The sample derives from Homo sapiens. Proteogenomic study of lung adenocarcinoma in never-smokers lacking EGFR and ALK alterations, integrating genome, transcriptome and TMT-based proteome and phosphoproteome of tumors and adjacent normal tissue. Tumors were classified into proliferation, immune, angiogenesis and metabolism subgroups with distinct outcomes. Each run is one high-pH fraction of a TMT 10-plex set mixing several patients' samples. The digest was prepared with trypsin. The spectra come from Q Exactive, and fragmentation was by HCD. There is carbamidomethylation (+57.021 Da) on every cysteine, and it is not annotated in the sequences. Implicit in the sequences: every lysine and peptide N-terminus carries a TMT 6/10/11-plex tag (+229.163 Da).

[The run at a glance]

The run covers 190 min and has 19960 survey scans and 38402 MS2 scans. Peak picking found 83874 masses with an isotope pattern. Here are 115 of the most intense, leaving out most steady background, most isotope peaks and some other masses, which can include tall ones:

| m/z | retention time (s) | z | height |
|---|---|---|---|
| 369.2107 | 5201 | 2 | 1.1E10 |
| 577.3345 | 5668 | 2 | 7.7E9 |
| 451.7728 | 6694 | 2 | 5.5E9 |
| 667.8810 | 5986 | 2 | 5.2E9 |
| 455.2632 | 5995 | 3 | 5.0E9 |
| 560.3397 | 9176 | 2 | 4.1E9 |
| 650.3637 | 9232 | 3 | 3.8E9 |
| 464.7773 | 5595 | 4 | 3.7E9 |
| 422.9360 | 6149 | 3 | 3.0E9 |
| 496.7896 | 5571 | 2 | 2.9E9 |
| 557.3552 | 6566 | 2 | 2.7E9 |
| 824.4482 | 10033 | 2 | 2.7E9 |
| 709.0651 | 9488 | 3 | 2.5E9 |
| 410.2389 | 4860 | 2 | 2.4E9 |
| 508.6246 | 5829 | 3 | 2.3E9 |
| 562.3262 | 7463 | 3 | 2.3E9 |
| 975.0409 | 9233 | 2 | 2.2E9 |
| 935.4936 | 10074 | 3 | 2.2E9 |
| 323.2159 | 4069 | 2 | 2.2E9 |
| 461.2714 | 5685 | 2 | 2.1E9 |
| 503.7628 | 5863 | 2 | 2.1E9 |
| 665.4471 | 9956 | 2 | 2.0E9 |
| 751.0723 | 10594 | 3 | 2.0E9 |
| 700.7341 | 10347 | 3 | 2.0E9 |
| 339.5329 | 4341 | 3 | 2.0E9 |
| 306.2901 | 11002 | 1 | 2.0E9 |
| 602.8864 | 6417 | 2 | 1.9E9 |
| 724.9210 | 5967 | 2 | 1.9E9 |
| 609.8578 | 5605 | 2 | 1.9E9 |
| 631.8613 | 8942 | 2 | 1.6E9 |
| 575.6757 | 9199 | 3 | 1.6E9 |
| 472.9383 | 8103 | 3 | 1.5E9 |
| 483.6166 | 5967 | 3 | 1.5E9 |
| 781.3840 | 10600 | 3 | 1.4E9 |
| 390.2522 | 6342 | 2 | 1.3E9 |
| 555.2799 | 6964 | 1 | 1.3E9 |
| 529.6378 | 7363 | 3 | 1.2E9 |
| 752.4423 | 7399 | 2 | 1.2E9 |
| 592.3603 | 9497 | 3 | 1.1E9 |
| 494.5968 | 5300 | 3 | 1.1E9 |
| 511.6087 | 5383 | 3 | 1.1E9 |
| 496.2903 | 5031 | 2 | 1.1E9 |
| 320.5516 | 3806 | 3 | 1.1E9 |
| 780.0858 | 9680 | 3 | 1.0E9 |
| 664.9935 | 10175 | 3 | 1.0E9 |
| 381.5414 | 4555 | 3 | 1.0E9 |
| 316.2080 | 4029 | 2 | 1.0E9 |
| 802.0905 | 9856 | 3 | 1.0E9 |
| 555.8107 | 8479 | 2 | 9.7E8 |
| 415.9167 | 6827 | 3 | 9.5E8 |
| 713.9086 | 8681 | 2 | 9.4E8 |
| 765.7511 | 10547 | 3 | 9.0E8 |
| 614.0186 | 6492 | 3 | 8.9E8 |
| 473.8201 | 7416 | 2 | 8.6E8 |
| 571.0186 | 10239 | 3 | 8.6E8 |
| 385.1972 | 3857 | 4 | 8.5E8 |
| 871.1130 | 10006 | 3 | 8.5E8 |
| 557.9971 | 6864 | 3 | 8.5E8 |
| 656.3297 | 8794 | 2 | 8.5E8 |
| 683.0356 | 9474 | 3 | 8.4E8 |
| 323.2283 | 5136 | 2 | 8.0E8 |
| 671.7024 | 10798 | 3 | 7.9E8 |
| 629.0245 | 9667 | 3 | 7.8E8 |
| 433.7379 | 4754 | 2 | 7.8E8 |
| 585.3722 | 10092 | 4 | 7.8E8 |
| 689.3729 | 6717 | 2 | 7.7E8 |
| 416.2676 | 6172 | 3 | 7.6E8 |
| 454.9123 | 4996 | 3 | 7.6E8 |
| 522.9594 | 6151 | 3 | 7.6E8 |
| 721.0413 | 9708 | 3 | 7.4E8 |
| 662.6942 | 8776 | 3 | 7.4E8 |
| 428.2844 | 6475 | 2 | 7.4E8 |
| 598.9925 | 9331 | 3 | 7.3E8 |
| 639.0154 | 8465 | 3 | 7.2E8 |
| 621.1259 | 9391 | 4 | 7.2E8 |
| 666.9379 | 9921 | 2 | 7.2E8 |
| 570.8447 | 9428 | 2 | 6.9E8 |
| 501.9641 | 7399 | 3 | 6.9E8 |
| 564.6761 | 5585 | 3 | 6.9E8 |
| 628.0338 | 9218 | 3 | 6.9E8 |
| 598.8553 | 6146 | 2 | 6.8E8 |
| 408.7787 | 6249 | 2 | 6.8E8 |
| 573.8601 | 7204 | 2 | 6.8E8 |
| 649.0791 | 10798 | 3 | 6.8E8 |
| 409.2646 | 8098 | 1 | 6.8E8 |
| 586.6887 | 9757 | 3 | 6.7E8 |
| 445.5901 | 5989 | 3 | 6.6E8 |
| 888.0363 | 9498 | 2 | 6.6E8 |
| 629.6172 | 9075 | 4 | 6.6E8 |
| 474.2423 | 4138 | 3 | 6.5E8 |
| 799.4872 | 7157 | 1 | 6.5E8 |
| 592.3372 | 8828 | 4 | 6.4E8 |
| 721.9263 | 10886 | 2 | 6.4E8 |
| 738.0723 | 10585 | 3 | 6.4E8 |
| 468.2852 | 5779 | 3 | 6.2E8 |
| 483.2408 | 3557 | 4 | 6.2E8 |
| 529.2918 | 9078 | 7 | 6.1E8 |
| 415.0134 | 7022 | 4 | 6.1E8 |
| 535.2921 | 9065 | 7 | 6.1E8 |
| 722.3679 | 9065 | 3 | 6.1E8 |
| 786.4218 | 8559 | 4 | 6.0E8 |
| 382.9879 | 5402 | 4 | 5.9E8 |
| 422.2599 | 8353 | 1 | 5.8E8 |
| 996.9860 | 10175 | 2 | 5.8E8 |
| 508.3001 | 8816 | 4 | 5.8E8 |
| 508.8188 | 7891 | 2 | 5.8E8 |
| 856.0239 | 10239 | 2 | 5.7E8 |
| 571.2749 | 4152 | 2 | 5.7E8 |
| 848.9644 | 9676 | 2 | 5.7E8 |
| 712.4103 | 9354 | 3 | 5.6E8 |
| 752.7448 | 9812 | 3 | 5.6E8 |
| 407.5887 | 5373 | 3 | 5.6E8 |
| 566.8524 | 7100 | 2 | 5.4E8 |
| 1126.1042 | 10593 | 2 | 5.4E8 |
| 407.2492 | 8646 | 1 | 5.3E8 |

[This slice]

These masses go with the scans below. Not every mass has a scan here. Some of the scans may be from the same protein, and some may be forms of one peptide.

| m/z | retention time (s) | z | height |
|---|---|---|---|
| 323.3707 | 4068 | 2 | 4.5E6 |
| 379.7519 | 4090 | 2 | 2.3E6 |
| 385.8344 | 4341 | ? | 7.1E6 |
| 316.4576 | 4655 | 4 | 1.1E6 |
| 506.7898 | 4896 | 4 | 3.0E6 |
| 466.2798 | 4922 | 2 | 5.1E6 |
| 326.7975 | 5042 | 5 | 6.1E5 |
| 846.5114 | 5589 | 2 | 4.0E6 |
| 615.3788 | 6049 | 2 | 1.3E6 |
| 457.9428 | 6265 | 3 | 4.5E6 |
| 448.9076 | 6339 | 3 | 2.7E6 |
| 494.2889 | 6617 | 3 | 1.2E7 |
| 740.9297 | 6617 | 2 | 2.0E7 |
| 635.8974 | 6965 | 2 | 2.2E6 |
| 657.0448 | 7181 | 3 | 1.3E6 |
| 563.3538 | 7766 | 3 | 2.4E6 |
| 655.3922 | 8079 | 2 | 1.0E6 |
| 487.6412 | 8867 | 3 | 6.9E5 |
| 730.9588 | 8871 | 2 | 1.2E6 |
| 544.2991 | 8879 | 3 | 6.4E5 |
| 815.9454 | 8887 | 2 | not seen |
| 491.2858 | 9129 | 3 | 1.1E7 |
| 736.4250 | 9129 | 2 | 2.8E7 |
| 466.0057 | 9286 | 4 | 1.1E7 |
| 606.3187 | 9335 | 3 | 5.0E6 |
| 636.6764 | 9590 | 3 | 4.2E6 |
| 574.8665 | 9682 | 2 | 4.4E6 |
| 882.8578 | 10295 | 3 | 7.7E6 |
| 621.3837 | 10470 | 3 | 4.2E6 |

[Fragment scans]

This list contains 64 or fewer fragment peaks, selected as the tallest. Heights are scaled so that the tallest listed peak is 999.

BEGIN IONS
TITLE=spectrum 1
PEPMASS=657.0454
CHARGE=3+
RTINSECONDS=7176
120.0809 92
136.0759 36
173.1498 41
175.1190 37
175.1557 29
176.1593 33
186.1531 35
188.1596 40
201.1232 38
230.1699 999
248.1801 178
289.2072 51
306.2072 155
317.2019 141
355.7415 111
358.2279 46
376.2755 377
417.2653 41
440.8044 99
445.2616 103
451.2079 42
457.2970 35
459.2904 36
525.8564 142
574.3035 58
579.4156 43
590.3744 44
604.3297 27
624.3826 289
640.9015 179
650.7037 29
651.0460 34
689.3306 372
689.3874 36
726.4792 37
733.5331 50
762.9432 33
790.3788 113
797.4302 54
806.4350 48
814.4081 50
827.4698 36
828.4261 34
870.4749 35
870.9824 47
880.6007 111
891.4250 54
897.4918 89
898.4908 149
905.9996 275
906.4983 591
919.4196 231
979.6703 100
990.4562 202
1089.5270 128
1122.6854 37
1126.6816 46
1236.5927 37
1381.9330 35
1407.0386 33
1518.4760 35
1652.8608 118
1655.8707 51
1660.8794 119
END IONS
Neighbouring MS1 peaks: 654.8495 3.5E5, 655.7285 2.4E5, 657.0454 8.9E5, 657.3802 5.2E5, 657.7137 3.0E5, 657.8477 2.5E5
Ion assignments:
mz,ion
376.2755,y1 +K
733.5331,y2 +K
880.6007,y3 +F
440.8044,y3^2
979.6703,y4 +V
525.8564,y5^2 +A
590.3744,y6^2 +E
640.9015,y7^2 +T
762.9432,y9^2 +ED
317.2019,b1 +S
445.2616,b2 +Q
574.3035,b3 +E
689.3306,b4 +D
790.3788,b5 +T
919.4196,b6 +E
990.4562,b7 +A
1089.5270,b8 +V
1236.5927,b9 +F
797.4302,b10^2 +K
289.2072,a1
417.2653,a2
891.4250,a6
651.0460,prec-H2O^3
120.0809,Imm-F
230.1699,intact tag
Interpretation: SQEDTEAVFKK (0.99)

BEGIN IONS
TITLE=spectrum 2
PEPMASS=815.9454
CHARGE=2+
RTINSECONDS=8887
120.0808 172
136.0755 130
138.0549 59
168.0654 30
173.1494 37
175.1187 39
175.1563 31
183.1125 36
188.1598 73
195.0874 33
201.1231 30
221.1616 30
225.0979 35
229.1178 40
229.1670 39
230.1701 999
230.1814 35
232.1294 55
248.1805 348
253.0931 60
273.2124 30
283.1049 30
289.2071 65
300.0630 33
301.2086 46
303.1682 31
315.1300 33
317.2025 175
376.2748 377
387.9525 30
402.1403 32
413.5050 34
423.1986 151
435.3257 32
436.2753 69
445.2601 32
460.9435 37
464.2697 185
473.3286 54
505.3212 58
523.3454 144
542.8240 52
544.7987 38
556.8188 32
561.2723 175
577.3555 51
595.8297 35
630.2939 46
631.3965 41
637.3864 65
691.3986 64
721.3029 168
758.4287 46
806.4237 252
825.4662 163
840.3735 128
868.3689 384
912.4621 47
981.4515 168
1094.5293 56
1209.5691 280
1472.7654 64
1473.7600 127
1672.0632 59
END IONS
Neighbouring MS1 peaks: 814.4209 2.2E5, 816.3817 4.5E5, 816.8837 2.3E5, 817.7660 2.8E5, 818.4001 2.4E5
Ion assignments:
mz,ion
376.2748,y1 +K
523.3454,y2 +F
637.3864,y3 +N
825.4662,y5 +ST
317.2025,b1 +S
464.2697,b2 +F
577.3555,b3 +L
691.3986,b4 +N
806.4237,b5 +D
289.2071,a1
436.2753,a2
120.0808,Imm-F
230.1701,intact tag
Interpretation: SFLNDSTNFK (0.99)

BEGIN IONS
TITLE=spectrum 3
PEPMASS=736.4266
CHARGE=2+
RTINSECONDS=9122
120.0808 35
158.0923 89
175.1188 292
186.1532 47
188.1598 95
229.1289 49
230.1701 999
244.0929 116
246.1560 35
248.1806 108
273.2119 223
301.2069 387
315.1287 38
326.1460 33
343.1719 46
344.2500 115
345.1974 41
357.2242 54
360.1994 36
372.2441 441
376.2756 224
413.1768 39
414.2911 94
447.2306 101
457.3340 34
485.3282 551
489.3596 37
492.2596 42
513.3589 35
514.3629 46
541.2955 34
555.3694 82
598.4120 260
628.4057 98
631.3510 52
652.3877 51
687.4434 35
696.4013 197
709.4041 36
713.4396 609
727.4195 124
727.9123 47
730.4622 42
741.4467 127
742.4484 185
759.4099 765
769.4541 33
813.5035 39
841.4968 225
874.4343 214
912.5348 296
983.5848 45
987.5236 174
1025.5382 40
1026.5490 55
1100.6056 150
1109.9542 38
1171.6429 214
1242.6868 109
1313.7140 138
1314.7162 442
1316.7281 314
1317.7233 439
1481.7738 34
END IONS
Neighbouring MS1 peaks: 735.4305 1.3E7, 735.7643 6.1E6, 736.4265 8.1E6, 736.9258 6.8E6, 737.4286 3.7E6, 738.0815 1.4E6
Ion assignments:
mz,ion
175.1188,y1 +R
246.1560,y2 +A
360.1994,y3 +N
447.2306,y4 +S
631.3510,y6 +AL
759.4099,y7 +Q
874.4343,y8 +D
987.5236,y9 +L
1100.6056,y10 +L
1171.6429,y11 +A
301.2069,b1 +A
372.2441,b2 +A
485.3282,b3 +L
598.4120,b4 +L
713.4396,b5 +D
841.4968,b6 +Q
912.5348,b7 +A
158.0923,y1-NH3
229.1289,y2-NH3
343.1719,y3-NH3
273.2119,a1
344.2500,a2
457.3340,a3
813.5035,a6
727.4195,prec-H2O^2
727.9123,prec-NH3^2
244.0929,internal-DQ
315.1287,internal-DQA
230.1701,intact tag
Interpretation: AALLDQALSNAR (0.99)

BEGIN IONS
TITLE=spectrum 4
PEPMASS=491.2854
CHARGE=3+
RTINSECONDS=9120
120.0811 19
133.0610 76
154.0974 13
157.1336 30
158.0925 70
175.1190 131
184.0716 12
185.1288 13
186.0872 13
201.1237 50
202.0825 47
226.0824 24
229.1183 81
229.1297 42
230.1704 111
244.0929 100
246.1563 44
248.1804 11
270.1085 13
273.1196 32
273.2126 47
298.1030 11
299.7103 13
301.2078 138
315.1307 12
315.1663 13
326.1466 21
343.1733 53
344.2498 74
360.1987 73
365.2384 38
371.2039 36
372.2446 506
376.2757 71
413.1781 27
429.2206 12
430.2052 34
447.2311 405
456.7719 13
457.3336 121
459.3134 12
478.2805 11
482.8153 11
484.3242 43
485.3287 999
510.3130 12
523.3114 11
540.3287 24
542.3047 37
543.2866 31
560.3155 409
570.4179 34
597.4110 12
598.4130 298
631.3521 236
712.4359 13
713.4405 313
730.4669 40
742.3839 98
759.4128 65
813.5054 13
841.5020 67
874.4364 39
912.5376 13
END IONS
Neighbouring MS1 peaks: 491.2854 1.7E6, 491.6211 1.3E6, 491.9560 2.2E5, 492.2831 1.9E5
Same neutral mass as scan 3, in a different charge state and at about the same time. Recurring here: scan 3's b7, y1, y2, y3, y4, y6, y7 and y8.
Ion assignments:
mz,ion
175.1190,y1 +R
246.1563,y2 +A
360.1987,y3 +N
447.2311,y4 +S
560.3155,y5 +L
631.3521,y6 +A
759.4128,y7 +Q
874.4364,y8 +D
301.2078,b1 +A
372.2446,b2 +A
485.3287,b3 +L
598.4130,b4 +L
713.4405,b5 +D
841.5020,b6 +Q
912.5376,b7 +A
158.0925,y1-NH3
229.1297,y2-NH3
343.1733,y3-NH3
429.2206,y4-H2O
430.2052,y4-NH3
542.3047,y5-H2O
543.2866,y5-NH3
742.3839,y7-NH3
371.2039,y7-H2O^2
273.2126,a1
344.2498,a2
457.3336,a3
570.4179,a4
813.5054,a6
157.1336,internal-AL-CO
184.0716,internal-SN-H2O
185.1288,internal-AL
186.0872,internal-NA
201.1237,internal-LS
202.0825,internal-SN
229.1183,internal-LD
244.0929,internal-DQ
273.1196,internal-SNA
315.1307,internal-DQA
315.1663,internal-LSN
230.1704,intact tag
Interpretation: AALLDQALSNAR (0.99)

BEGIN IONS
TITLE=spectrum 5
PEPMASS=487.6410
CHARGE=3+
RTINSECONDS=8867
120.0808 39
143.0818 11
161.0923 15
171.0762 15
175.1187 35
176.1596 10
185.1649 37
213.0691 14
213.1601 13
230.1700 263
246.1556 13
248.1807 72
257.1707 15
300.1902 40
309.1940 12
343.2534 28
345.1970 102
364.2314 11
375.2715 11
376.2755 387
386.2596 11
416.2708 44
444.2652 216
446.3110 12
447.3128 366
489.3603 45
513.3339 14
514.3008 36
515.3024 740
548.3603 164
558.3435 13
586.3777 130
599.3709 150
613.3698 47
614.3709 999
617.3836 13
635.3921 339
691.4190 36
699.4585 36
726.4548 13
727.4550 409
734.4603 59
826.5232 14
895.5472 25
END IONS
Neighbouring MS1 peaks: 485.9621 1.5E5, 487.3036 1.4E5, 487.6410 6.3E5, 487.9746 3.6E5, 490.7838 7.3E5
Ion assignments:
mz,ion
376.2755,y1 +K
447.3128,y2 +A
548.3603,y3 +T
635.3921,y4 +S
734.4603,y5 +V
345.1970,b1 +D
444.2652,b2 +V
515.3024,b3 +A
614.3709,b4 +V
727.4550,b5 +L
826.5232,b6 +V
617.3836,y4-H2O
309.1940,y4-H2O^2
895.5472,b7-H2O
416.2708,a2
586.3777,a4
699.4585,a5
185.1649,internal-VL-CO
213.1601,internal-VL
300.1902,internal-LVS
230.1700,intact tag
Interpretation: DVAVLVSTAK (0.99)

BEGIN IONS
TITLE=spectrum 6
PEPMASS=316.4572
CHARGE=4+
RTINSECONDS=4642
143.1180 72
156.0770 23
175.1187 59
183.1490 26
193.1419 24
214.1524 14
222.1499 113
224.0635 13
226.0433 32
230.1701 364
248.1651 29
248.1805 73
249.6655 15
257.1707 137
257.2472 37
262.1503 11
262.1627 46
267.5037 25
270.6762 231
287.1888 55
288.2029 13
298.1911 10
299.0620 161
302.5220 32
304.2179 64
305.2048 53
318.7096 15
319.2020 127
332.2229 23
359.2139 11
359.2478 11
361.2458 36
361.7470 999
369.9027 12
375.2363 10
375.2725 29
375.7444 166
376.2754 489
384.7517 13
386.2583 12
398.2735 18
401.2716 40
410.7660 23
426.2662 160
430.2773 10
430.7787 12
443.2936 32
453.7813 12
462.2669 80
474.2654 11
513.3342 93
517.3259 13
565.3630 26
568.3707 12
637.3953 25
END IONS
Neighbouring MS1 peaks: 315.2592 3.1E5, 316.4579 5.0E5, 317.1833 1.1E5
Ion assignments:
mz,ion
376.2754,y1 +K
513.3342,y2 +H
257.1707,y2^2
410.7660,y5^2 +PPL
287.1888,b1 +G
443.2936,b2 +R
222.1499,b2^2
270.6762,b3^2 +P
637.3953,b4 +P
319.2020,b4^2
375.7444,b5^2 +L
359.2478,y1-NH3
426.2662,b2-NH3
262.1627,b3-NH3^2
230.1701,intact tag
Interpretation: GRPPLHK (0.99)

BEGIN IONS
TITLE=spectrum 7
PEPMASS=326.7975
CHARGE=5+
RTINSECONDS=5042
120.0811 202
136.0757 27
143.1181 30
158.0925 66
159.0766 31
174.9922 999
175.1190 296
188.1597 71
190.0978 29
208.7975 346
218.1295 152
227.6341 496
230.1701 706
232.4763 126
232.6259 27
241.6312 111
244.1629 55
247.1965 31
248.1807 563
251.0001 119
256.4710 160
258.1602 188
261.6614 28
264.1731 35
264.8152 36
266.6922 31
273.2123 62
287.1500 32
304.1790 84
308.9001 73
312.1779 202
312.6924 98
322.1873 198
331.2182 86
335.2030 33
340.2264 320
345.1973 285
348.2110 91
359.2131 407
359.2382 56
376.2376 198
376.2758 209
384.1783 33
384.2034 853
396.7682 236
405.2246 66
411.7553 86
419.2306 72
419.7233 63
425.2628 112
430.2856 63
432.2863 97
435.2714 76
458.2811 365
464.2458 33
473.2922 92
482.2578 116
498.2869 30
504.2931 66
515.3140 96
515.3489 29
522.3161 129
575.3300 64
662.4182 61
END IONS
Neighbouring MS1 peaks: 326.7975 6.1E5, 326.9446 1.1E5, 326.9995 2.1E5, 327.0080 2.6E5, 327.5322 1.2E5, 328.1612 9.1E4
Ion assignments:
mz,ion
376.2758,y1 +K
266.6922,y2^2 +R
340.2264,y3^2 +F
396.7682,y4^2 +I
432.2863,y5^2 +A
359.2131,b1 +E
515.3140,b2 +R
258.1602,b2^2
218.1295,b3^3 +H
384.2034,b4^2 +D
256.4710,b4^3
419.7233,b5^2 +A
515.3489,y2-NH3
662.4182,y3-NH3
498.2869,b2-NH3
331.2182,a1
120.0811,Imm-F
230.1701,intact tag
Interpretation: ERHDAIFRK (0.99)

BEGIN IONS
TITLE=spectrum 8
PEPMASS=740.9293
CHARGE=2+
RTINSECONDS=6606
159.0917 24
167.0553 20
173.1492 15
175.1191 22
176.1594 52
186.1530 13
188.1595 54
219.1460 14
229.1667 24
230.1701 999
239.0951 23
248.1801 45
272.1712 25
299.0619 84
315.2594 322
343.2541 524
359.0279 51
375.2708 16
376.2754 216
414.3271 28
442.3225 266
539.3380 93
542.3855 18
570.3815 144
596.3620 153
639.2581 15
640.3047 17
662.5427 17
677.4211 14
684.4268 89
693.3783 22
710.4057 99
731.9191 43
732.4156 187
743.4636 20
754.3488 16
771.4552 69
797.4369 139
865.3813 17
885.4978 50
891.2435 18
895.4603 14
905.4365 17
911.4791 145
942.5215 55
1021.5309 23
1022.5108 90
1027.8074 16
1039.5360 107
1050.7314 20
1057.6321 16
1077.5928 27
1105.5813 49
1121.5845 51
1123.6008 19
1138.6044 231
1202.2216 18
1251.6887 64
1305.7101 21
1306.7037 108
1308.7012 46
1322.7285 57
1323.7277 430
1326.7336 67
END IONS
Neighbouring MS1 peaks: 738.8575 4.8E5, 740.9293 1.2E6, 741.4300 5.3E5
Ion assignments:
mz,ion
376.2754,y1 +K
539.3380,y2 +Y
596.3620,y3 +G
710.4057,y4 +N
797.4369,y5 +S
911.4791,y6 +N
1039.5360,y7 +Q
1138.6044,y8 +V
343.2541,b1 +I
442.3225,b2 +V
570.3815,b3 +Q
684.4268,b4 +N
771.4552,b5 +S
885.4978,b6 +N
942.5215,b7 +G
1105.5813,b8 +Y
693.3783,y4-NH3
1021.5309,y7-H2O
1022.5108,y7-NH3
1121.5845,y8-NH3
315.2594,a1
414.3271,a2
542.3855,a3
743.4636,a5
1077.5928,a8
731.9191,prec-H2O^2
732.4156,prec-NH3^2
230.1701,intact tag
Interpretation: IVQNSNGYK (0.99)

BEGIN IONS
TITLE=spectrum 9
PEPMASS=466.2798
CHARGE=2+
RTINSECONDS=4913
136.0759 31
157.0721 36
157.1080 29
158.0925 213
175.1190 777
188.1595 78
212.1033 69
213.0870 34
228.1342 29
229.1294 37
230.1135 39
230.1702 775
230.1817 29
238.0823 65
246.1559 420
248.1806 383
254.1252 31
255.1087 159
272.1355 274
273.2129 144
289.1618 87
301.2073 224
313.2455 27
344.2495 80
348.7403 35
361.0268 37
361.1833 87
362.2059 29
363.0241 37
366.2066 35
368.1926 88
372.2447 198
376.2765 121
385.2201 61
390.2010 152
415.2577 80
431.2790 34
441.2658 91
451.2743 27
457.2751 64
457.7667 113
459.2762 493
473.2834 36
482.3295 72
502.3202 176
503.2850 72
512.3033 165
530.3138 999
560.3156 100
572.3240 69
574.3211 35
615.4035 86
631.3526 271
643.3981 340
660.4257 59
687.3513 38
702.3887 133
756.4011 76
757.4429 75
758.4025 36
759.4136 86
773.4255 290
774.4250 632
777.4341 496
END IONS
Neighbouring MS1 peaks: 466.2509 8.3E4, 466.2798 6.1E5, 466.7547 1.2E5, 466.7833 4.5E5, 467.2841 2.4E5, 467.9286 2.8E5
Ion assignments:
mz,ion
175.1190,y1 +R
289.1618,y2 +N
473.2834,y4 +AL
560.3156,y5 +S
631.3526,y6 +A
301.2073,b1 +A
372.2447,b2 +A
459.2762,b3 +S
530.3138,b4 +A
643.3981,b5 +L
757.4429,b6 +N
157.1080,y1-H2O
158.0925,y1-NH3
272.1355,y2-NH3
385.2201,y3-NH3
441.2658,b3-H2O
512.3033,b4-H2O
273.2129,a1
344.2495,a2
431.2790,a3
502.3202,a4
615.4035,a5
457.2751,prec-H2O^2
457.7667,prec-NH3^2
212.1033,internal-ASA-H2O
228.1342,internal-LN
230.1135,internal-ASA
230.1702,intact tag
Interpretation: AASALNR (0.99)

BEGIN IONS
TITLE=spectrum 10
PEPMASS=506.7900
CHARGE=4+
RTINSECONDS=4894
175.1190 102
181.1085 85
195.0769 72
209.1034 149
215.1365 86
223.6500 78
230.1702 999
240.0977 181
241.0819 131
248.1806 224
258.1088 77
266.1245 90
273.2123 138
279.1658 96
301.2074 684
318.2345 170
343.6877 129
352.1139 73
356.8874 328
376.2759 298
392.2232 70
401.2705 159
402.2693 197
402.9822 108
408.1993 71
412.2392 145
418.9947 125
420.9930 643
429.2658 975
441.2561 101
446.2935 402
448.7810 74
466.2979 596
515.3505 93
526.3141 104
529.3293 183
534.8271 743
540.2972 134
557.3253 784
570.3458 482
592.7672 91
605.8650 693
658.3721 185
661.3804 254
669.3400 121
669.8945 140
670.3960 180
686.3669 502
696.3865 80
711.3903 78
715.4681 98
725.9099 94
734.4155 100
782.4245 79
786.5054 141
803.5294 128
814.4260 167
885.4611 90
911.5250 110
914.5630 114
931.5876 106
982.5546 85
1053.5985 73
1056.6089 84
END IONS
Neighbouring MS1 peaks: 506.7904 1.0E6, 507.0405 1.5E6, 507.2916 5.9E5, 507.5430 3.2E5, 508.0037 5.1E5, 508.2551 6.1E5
Ion assignments:
mz,ion
376.2759,y1 +K
803.5294,y5
402.2693,y5^2
931.5876,y6 +Q
466.2979,y6^2
534.8271,y7^2 +H
356.8874,y7^3
570.3458,y8^2 +A
605.8650,y9^2 +A
669.8945,y10^2 +Q
734.4155,y11^2 +E
301.2074,b1 +A
429.2658,b2 +Q
557.3253,b3 +Q
686.3669,b4 +E
814.4260,b5 +Q
885.4611,b6 +A
515.3505,y2-NH3
715.4681,y4-NH3
786.5054,y5-NH3
914.5630,y6-NH3
526.3141,y7-NH3^2
661.3804,y10-NH3^2
412.2392,b2-NH3
540.2972,b3-NH3
669.3400,b4-NH3
273.2123,a1
401.2705,a2
529.3293,a3
658.3721,a4
181.1085,internal-AH-CO
209.1034,internal-AH
240.0977,internal-QE-H2O
258.1088,internal-QE
266.1245,internal-HQ
408.1993,internal-QAAH
230.1702,intact tag
670.3960,y10^2 M+1
Interpretation: AQQEQAAHQASLRK (0.99)

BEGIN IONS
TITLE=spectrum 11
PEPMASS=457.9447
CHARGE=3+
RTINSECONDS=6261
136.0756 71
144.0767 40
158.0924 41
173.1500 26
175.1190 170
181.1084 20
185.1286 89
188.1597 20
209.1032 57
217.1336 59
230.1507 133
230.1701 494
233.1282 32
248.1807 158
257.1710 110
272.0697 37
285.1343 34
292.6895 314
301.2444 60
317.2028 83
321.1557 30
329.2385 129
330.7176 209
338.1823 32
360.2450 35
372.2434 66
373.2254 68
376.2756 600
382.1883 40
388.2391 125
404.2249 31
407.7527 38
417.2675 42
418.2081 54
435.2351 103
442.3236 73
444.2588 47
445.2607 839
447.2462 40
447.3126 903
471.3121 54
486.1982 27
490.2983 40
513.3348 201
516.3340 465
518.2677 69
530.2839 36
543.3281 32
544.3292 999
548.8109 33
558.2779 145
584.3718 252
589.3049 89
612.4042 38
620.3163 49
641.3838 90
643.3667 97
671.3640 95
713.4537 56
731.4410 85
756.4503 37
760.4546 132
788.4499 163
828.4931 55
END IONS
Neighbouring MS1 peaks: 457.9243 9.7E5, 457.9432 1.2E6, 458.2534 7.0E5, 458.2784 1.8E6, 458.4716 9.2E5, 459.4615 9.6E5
Ion assignments:
mz,ion
376.2756,y1 +K
447.3126,y2 +A
584.3718,y3 +H
292.6895,y3^2
731.4410,y4 +F
828.4931,y5 +P
317.2028,b1 +S
388.2391,b2 +A
445.2607,b3 +G
544.3292,b4 +V
641.3838,b5 +P
788.4499,b6 +F
360.2450,a2
417.2675,a3
516.3340,a4
760.4546,a6
181.1084,internal-HA-CO
209.1032,internal-HA
285.1343,internal-FH
382.1883,internal-PFH
230.1701,intact tag
Interpretation: SAGVPFHAK (0.99)

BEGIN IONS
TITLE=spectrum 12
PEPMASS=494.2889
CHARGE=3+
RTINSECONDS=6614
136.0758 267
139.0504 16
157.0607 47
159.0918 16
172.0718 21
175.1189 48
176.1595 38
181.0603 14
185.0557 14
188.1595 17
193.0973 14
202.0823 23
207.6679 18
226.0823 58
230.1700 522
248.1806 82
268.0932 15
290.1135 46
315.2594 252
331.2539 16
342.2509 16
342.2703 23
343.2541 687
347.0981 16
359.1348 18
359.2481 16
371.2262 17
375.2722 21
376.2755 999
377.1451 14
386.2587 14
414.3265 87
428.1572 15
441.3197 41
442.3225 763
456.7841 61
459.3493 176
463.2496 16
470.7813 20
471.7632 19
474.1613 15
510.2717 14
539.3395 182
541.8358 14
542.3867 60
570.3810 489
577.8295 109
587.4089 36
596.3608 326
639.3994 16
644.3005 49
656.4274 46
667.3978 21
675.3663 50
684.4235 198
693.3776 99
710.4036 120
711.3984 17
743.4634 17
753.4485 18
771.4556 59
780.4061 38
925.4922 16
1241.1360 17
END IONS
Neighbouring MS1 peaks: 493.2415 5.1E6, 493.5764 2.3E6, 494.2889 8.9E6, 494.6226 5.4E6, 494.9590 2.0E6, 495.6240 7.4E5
The same neutral mass as scan 8, at another charge and at about the same time. Shared peaks include that scan's b2, b3, b4, b5, y1, y2, y3 and y4.
Ion assignments:
mz,ion
376.2755,y1 +K
539.3395,y2 +Y
596.3608,y3 +G
710.4036,y4 +N
343.2541,b1 +I
442.3225,b2 +V
570.3810,b3 +Q
684.4235,b4 +N
771.4556,b5 +S
359.2481,y1-NH3
693.3776,y4-NH3
780.4061,y5-NH3
667.3978,b4-NH3
753.4485,b5-H2O
925.4922,b7-NH3
315.2594,a1
414.3265,a2
542.3867,a3
656.4274,a4
743.4634,a5
172.0718,internal-NG
202.0823,internal-NS
136.0758,Imm-Y
230.1700,intact tag
Interpretation: IVQNSNGYK (0.99)

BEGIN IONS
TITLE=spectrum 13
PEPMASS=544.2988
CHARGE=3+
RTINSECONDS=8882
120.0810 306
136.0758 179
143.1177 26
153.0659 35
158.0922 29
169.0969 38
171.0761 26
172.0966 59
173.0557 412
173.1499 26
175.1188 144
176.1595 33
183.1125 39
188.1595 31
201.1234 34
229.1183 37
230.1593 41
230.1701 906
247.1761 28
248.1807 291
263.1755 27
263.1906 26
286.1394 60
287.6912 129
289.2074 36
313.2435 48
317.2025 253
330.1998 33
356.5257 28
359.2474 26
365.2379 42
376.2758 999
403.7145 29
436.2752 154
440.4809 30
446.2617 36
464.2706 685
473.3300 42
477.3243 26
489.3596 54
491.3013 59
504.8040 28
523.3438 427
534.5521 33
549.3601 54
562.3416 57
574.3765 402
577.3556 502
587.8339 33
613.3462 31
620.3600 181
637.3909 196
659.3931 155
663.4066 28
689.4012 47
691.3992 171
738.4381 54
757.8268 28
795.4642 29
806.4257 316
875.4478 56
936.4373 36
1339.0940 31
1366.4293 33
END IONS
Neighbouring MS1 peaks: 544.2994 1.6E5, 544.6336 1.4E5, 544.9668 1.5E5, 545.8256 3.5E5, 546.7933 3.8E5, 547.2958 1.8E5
Same neutral mass as scan 2, in a different charge state and at about the same time. Shared peaks include that scan's b1, b2, b3, b4, b5, y1, y2 and y3.
Ion assignments:
mz,ion
376.2758,y1 +K
523.3438,y2 +F
637.3909,y3 +N
738.4381,y4 +T
317.2025,b1 +S
464.2706,b2 +F
577.3556,b3 +L
691.3992,b4 +N
806.4257,b5 +D
359.2474,y1-NH3
620.3600,y3-NH3
446.2617,b2-H2O
875.4478,b6-H2O
289.2074,a1
436.2752,a2
549.3601,a3
663.4066,a4
120.0810,Imm-F
230.1701,intact tag
Interpretation: SFLNDSTNFK (0.99)

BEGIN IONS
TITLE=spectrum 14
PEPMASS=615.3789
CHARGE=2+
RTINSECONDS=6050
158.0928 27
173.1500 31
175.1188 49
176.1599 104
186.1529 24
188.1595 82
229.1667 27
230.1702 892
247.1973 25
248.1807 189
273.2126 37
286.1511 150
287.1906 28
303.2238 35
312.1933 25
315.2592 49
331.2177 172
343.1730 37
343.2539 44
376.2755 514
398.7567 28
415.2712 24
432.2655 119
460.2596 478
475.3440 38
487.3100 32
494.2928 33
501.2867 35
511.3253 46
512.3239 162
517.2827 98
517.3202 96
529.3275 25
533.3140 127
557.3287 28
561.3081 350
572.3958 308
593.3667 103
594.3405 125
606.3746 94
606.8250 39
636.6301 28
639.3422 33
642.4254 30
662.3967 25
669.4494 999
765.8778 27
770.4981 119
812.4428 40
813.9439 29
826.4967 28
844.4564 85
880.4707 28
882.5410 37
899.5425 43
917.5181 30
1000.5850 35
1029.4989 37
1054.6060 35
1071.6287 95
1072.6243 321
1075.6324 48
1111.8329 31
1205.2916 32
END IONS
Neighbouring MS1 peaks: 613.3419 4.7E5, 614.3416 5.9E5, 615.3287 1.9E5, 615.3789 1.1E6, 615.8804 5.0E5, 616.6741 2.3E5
Ion assignments:
mz,ion
376.2755,y1 +K
475.3440,y2 +V
572.3958,y3 +P
669.4494,y4 +P
770.4981,y5 +T
899.5425,y6 +E
331.2177,b1 +T
460.2596,b2 +E
561.3081,b3 +T
303.2238,a1
432.2655,a2
533.3140,a3
606.3746,prec-H2O^2
230.1702,intact tag
Interpretation: TETPPVK (0.99)

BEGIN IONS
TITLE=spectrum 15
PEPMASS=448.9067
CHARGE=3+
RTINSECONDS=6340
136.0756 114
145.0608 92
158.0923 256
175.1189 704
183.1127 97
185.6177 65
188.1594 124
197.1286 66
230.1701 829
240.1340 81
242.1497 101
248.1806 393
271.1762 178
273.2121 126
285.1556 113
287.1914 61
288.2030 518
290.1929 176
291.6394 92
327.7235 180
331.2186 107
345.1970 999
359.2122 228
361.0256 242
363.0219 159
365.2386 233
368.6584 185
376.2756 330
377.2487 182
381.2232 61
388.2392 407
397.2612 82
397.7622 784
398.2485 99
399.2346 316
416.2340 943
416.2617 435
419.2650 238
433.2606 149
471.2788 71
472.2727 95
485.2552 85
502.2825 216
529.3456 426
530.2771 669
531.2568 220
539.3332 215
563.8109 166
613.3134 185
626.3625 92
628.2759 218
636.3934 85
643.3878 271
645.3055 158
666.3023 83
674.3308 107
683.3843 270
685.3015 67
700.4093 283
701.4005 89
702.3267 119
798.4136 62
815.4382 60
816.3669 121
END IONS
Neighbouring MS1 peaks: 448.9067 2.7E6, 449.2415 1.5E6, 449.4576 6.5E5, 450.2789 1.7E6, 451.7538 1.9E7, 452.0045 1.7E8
Ion assignments:
mz,ion
175.1189,y1 +R
288.2030,y2 +L
416.2617,y3 +Q
529.3456,y4 +L
643.3878,y5 +N
700.4093,y6 +G
815.4382,y7 +N(+0.98)
345.1970,b1 +D
416.2340,b2 +A
530.2771,b3 +N
645.3055,b4 +N(+0.98)
702.3267,b5 +G
816.3669,b6 +N
158.0923,y1-NH3
271.1762,y2-NH3
398.2485,y3-H2O
399.2346,y3-NH3
626.3625,y5-NH3
683.3843,y6-NH3
798.4136,y7-NH3
628.2759,b4-NH3
685.3015,b5-NH3
388.2392,a2
502.2825,a3
674.3308,a5
242.1497,internal-LQ
285.1556,internal-GNL
230.1701,intact tag
Interpretation: DANN(+0.98)GNLQLR (0.99)

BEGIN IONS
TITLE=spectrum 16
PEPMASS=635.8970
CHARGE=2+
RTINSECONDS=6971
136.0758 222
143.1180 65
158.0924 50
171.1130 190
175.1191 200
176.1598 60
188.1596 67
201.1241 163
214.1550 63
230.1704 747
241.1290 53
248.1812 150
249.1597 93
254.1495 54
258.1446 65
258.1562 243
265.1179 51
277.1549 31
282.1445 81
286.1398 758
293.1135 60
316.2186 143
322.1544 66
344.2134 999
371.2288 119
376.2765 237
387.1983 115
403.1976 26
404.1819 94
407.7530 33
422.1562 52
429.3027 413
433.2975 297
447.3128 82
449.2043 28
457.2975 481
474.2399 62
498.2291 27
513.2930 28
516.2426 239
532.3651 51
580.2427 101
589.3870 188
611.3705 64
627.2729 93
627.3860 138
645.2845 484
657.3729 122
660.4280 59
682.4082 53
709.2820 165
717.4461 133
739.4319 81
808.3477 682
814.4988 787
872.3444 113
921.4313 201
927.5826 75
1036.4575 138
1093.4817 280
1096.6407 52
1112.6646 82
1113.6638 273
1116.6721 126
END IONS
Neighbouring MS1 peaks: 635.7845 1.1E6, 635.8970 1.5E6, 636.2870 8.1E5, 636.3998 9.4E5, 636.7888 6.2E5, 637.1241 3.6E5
Ion assignments:
mz,ion
376.2765,y1 +K
433.2975,y2 +G
532.3651,y3 +V
589.3870,y4 +G
660.4280,y5 +A
717.4461,y6 +G
814.4988,y7 +P
407.7530,y7^2
927.5826,y8 +L
344.2134,b1 +N
457.2975,b2 +L
611.3705,b4 +PG
682.4082,b5 +A
739.4319,b6 +G
316.2186,a1
429.3027,a2
627.3860,prec-NH3^2
230.1704,intact tag
Interpretation: NLPGAGVGK (0.99)

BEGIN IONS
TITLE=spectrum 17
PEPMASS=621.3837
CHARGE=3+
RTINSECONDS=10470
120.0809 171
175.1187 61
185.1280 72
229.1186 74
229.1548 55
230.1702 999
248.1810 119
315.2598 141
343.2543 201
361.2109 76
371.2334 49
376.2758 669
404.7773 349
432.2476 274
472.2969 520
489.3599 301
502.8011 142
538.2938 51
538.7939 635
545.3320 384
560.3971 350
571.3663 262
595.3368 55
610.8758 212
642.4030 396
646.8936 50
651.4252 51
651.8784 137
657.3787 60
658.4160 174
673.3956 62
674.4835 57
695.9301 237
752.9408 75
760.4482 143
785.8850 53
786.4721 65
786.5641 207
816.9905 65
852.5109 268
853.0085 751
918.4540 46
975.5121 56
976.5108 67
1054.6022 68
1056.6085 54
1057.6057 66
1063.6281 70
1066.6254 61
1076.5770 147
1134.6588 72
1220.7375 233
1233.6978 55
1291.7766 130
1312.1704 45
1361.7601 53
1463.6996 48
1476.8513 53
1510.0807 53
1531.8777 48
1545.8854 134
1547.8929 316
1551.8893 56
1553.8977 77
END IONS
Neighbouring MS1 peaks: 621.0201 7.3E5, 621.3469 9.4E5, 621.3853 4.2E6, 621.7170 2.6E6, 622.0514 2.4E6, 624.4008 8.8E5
Ion assignments:
mz,ion
376.2758,y1 +K
489.3599,y2 +I
560.3971,y3 +A
786.5641,y5 +II
1220.7375,y9
610.8758,y9^2
1291.7766,y10 +A
695.9301,y11^2 +V
760.4482,y12^2 +E
343.2543,b1 +L
472.2969,b2 +E
571.3663,b3 +V
642.4030,b4 +A
1076.5770,b8
315.2598,a1
230.1702,intact tag
Interpretation: LEVAPISDIIAIK, carrying a sodium ion in place of a proton (+21.982 Da) at an undetermined site (0.90)

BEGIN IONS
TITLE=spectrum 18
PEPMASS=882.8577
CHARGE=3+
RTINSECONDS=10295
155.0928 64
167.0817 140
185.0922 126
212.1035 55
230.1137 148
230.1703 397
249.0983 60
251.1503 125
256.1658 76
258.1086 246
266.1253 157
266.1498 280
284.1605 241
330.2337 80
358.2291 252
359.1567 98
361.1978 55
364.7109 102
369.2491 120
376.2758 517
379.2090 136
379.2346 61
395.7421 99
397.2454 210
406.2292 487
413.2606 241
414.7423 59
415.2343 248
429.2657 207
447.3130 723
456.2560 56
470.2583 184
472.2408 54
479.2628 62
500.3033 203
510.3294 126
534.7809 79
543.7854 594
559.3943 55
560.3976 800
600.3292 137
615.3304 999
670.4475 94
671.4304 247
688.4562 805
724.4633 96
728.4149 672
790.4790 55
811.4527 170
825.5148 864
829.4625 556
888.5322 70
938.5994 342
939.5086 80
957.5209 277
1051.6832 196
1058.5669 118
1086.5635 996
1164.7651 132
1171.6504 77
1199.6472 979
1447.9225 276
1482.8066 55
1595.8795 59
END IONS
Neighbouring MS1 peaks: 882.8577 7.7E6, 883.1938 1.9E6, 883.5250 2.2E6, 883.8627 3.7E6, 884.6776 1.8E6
Ion assignments:
mz,ion
376.2758,y1 +K
447.3130,y2 +A
560.3976,y3 +L
688.4562,y4 +Q
825.5148,y5 +H
413.2606,y5^2
938.5994,y6 +L
1051.6832,y7 +L
1164.7651,y8 +L
1447.9225,y11 +PSV
724.4633,y11^2
358.2291,b1 +Q
429.2657,b2 +A
500.3033,b3 +A
615.3304,b4 +D
728.4149,b5 +L
829.4625,b6 +T
957.5209,b7 +Q
1086.5635,b8 +E
1199.6472,b9 +L
1482.8066,b12 +PSV
1595.8795,b13 +L
670.4475,y4-H2O
671.4304,y4-NH3
811.4527,b6-H2O
939.5086,b7-H2O
330.2337,a1
1058.5669,a8
1171.6504,a9
167.0817,internal-PS-H2O
185.0922,internal-PS
212.1035,internal-TQ-H2O
230.1137,internal-TQ
251.1503,internal-LH
258.1086,internal-QE
266.1253,internal-HQ
266.1498,internal-PSV-H2O
284.1605,internal-PSV
359.1567,internal-TQE
379.2090,internal-LHQ
397.2454,internal-LPSV
472.2408,internal-LTQE
510.3294,internal-PSVLL
230.1703,intact tag
Interpretation: QAADLTQELPSVLLLHQLAK (0.99)

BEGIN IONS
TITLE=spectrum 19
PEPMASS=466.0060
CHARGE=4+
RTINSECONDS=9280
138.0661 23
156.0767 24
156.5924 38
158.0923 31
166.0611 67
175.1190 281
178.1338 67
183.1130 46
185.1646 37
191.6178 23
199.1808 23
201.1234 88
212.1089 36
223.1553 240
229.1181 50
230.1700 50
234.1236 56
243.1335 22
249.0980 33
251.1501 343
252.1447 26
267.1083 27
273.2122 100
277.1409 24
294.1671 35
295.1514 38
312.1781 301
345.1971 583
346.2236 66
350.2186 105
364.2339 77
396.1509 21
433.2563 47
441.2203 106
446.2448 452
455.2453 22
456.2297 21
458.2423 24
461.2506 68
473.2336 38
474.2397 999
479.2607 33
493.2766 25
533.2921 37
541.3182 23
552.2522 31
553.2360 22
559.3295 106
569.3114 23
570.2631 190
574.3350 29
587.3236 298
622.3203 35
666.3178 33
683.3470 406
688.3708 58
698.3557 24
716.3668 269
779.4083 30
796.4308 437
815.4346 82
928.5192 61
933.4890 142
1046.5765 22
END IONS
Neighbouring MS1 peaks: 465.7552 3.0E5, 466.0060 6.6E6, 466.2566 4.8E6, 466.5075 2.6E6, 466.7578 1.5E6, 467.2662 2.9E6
Ion assignments:
mz,ion
175.1190,y1 +R
312.1781,y2 +H
156.5924,y2^2
441.2203,y3 +E
570.2631,y4 +E
683.3470,y5 +I
796.4308,y6 +L
933.4890,y7 +H
1046.5765,y8 +I
345.1971,b1 +D
474.2397,b2 +E
587.3236,b3 +L
716.3668,b4 +E
815.4346,b5 +V
928.5192,b6 +I
533.2921,b7^2 +H
158.0923,y1-NH3
294.1671,y2-H2O
295.1514,y2-NH3
212.1089,y3-H2O^2
552.2522,y4-H2O
553.2360,y4-NH3
666.3178,y5-NH3
779.4083,y6-NH3
458.2423,y7-H2O^2
456.2297,b2-H2O
569.3114,b3-H2O
698.3557,b4-H2O
446.2448,a2
559.3295,a3
688.3708,a4
201.1234,internal-EV-CO
223.1553,internal-IH-CO
229.1181,internal-EV
243.1335,internal-EL
249.0980,internal-EH-H2O
251.1501,internal-IH
267.1083,internal-EH
350.2186,internal-VIH
364.2339,internal-IHL
396.1509,internal-EEH
479.2607,internal-EVIH
493.2766,internal-HLIE
230.1700,intact tag
Interpretation: DELEVIHLIEEHR (0.99)

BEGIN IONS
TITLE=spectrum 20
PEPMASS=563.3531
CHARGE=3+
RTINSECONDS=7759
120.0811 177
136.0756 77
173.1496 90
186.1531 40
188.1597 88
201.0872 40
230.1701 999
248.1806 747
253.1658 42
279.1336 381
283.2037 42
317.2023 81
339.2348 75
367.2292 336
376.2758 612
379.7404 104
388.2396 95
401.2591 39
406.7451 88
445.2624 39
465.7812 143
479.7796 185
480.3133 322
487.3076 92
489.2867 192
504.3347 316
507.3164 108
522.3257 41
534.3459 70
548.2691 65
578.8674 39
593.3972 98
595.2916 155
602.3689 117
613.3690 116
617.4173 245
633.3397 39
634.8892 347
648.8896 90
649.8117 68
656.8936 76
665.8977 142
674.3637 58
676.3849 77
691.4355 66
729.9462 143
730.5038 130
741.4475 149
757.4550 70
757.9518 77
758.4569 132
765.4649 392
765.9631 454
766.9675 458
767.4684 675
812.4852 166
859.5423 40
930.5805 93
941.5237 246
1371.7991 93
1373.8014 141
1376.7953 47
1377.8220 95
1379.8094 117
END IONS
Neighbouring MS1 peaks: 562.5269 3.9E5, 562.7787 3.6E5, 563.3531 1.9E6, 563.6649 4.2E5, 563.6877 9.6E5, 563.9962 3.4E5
Ion assignments:
mz,ion
376.2758,y1 +K
504.3347,y2 +Q
617.4173,y3 +L
730.5038,y4 +L
859.5423,y5 +E
930.5805,y6 +A
317.2023,b1 +S
388.2396,b2 +A
489.2867,b3 +T
602.3689,b4 +L
379.7404,b5^2 +R
479.7796,b7^2 +AE
656.8936,b10^2 +LLQ
487.3076,y2-NH3
741.4475,b5-NH3
812.4852,b6-NH3
406.7451,b6-NH3^2
941.5237,b7-NH3
230.1701,intact tag
Interpretation: SATLRAELLQK (0.99)

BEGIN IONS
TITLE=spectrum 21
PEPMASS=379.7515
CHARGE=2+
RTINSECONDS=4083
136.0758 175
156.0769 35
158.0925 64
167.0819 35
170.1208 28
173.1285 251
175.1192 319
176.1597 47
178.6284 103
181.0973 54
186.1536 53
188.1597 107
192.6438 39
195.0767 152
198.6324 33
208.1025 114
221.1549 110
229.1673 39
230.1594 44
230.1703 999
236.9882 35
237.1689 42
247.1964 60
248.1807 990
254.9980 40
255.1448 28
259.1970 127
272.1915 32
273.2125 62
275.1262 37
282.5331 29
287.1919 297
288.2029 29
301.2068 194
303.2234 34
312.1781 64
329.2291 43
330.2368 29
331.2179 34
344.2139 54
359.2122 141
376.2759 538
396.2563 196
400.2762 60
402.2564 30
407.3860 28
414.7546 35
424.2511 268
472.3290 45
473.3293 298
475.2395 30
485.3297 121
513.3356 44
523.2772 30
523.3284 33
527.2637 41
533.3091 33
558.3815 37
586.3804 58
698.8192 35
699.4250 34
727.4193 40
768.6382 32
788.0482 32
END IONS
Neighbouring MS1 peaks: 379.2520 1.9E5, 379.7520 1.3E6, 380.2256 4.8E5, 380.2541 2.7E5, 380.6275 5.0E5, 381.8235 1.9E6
Ion assignments: no assignments
Interpretation: no reliable match

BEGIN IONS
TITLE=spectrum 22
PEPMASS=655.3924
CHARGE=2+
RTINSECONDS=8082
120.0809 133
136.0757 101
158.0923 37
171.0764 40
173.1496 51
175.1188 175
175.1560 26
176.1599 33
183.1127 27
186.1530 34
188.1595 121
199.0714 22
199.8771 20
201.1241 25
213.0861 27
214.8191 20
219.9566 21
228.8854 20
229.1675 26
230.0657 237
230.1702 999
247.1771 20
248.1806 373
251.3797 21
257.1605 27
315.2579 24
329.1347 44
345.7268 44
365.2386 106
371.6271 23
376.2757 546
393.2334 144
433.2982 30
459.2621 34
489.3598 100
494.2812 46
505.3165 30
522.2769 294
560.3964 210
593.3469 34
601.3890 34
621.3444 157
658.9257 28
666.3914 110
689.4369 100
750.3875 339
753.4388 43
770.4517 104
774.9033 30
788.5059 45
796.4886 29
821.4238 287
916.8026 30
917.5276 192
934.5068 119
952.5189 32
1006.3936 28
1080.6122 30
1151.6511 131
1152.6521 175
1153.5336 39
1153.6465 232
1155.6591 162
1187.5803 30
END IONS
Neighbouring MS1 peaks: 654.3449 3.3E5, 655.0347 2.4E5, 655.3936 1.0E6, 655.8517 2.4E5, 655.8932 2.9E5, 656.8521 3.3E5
Ion assignments:
mz,ion
376.2757,y1 +K
489.3598,y2 +L
560.3964,y3 +A
689.4369,y4 +E
788.5059,y5 +V
393.2334,b1 +Y
522.2769,b2 +E
621.3444,b3 +V
750.3875,b4 +E
821.4238,b5 +A
934.5068,b6 +L
365.2386,a1
494.2812,a2
593.3469,a3
136.0757,Imm-Y
230.1702,intact tag
Interpretation: YEVEALK (0.99)

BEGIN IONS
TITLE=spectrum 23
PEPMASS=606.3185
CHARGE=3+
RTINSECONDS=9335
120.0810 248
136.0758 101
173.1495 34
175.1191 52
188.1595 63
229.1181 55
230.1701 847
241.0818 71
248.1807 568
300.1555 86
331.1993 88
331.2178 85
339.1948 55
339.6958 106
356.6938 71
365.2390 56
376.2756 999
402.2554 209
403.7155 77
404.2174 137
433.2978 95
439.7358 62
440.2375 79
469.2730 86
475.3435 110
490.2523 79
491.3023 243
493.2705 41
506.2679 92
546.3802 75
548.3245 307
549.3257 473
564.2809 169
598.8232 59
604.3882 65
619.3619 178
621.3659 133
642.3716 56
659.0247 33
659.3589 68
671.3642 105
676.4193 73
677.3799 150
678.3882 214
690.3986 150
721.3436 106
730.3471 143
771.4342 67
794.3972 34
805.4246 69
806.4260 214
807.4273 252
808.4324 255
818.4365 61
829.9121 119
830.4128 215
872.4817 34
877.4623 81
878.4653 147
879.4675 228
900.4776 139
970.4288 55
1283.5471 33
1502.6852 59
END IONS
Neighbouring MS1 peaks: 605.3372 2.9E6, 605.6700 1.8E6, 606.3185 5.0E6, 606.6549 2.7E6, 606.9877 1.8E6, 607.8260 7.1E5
Ion assignments:
mz,ion
376.2756,y1 +K
491.3023,y2 +D
548.3245,y3 +G
619.3619,y4 +A
690.3986,y5 +A
506.2679,y8^2 +ALD(+21.98)
331.2178,b1 +T
402.2554,b2 +A
549.3257,b3 +F
677.3799,b4 +Q
806.4260,b5 +E
877.4623,b6 +A
120.0810,Imm-F
230.1701,intact tag
Interpretation: TAFQEALDAAGDK with a sodium ion in place of a proton (+21.982 Da) (unlocalised) (0.90)

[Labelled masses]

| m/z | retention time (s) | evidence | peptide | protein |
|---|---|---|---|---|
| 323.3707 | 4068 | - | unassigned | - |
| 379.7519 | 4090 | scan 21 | unassigned | - |
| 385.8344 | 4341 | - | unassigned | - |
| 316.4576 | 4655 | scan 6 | GRPPLHK | STAG1 |
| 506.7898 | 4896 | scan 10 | AQQEQAAHQASLRK | TACC2 |
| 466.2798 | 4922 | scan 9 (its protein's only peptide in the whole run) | AASALNR | TGFBRAP1 (or a close relative) (rests on one peptide) |
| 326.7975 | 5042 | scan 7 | ERHDAIFRK | EIF4G2 |
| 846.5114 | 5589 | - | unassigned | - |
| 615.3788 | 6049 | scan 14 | TETPPVK | TACC2 |
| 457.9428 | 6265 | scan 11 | SAGVPFHAK | NELFA |
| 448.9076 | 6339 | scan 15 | DANN(+0.98)GNLQLR | SSB |
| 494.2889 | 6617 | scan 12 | IVQNSNGYK | UGDH |
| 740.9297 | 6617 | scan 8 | IVQNSNGYK | UGDH |
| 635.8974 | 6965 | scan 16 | NLPGAGVGK | TACC2 |
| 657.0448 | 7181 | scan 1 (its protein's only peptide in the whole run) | SQEDTEAVFKK | UTP6 (rests on one peptide) |
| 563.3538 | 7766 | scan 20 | SATLRAELLQK | NELFA |
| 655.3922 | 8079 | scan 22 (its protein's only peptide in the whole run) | YEVEALK | NDEL1 (rests on one peptide) |
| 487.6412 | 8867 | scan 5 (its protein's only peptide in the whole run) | DVAVLVSTAK | SLFN11 (rests on one peptide) |
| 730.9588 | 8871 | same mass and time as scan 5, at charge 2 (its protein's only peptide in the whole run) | DVAVLVSTAK | SLFN11 (rests on one peptide) |
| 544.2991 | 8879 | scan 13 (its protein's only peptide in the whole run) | SFLNDSTNFK | DCUN1D4 (rests on one peptide) |
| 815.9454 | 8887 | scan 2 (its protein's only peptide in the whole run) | SFLNDSTNFK | DCUN1D4 (rests on one peptide) |
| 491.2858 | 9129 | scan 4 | AALLDQALSNAR | MACF1 (or a close relative) |
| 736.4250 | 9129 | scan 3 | AALLDQALSNAR | MACF1 (or a close relative) |
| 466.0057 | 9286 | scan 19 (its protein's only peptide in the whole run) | DELEVIHLIEEHR | RO60 (rests on one peptide) |
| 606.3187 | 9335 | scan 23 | TAFQEALDAAGDK + a sodium ion in place of a proton (+21.982 Da) (site open) | TXN |
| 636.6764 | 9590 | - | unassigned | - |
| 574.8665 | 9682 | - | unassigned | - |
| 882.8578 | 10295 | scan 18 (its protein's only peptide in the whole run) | QAADLTQELPSVLLLHQLAK | B3GLCT (rests on one peptide) |
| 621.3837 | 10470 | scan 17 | LEVAPISDIIAIK with a sodium ion in place of a proton (+21.982 Da); the site is not settled | ETFA |

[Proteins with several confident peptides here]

- Scans 10, 14 and 16: 3 peptides of Transforming acidic coiled-coil-containing protein 2 (TACC2, O95359). These scans cover residues 1508-1516, 2145-2151 and 2899-2912 of its 2948 residues.
- Scans 11 and 20: 2 peptides of Negative elongation factor A (NELFA, Q9H3P2). These scans cover residues 171-181 and 192-200 of its 528 residues.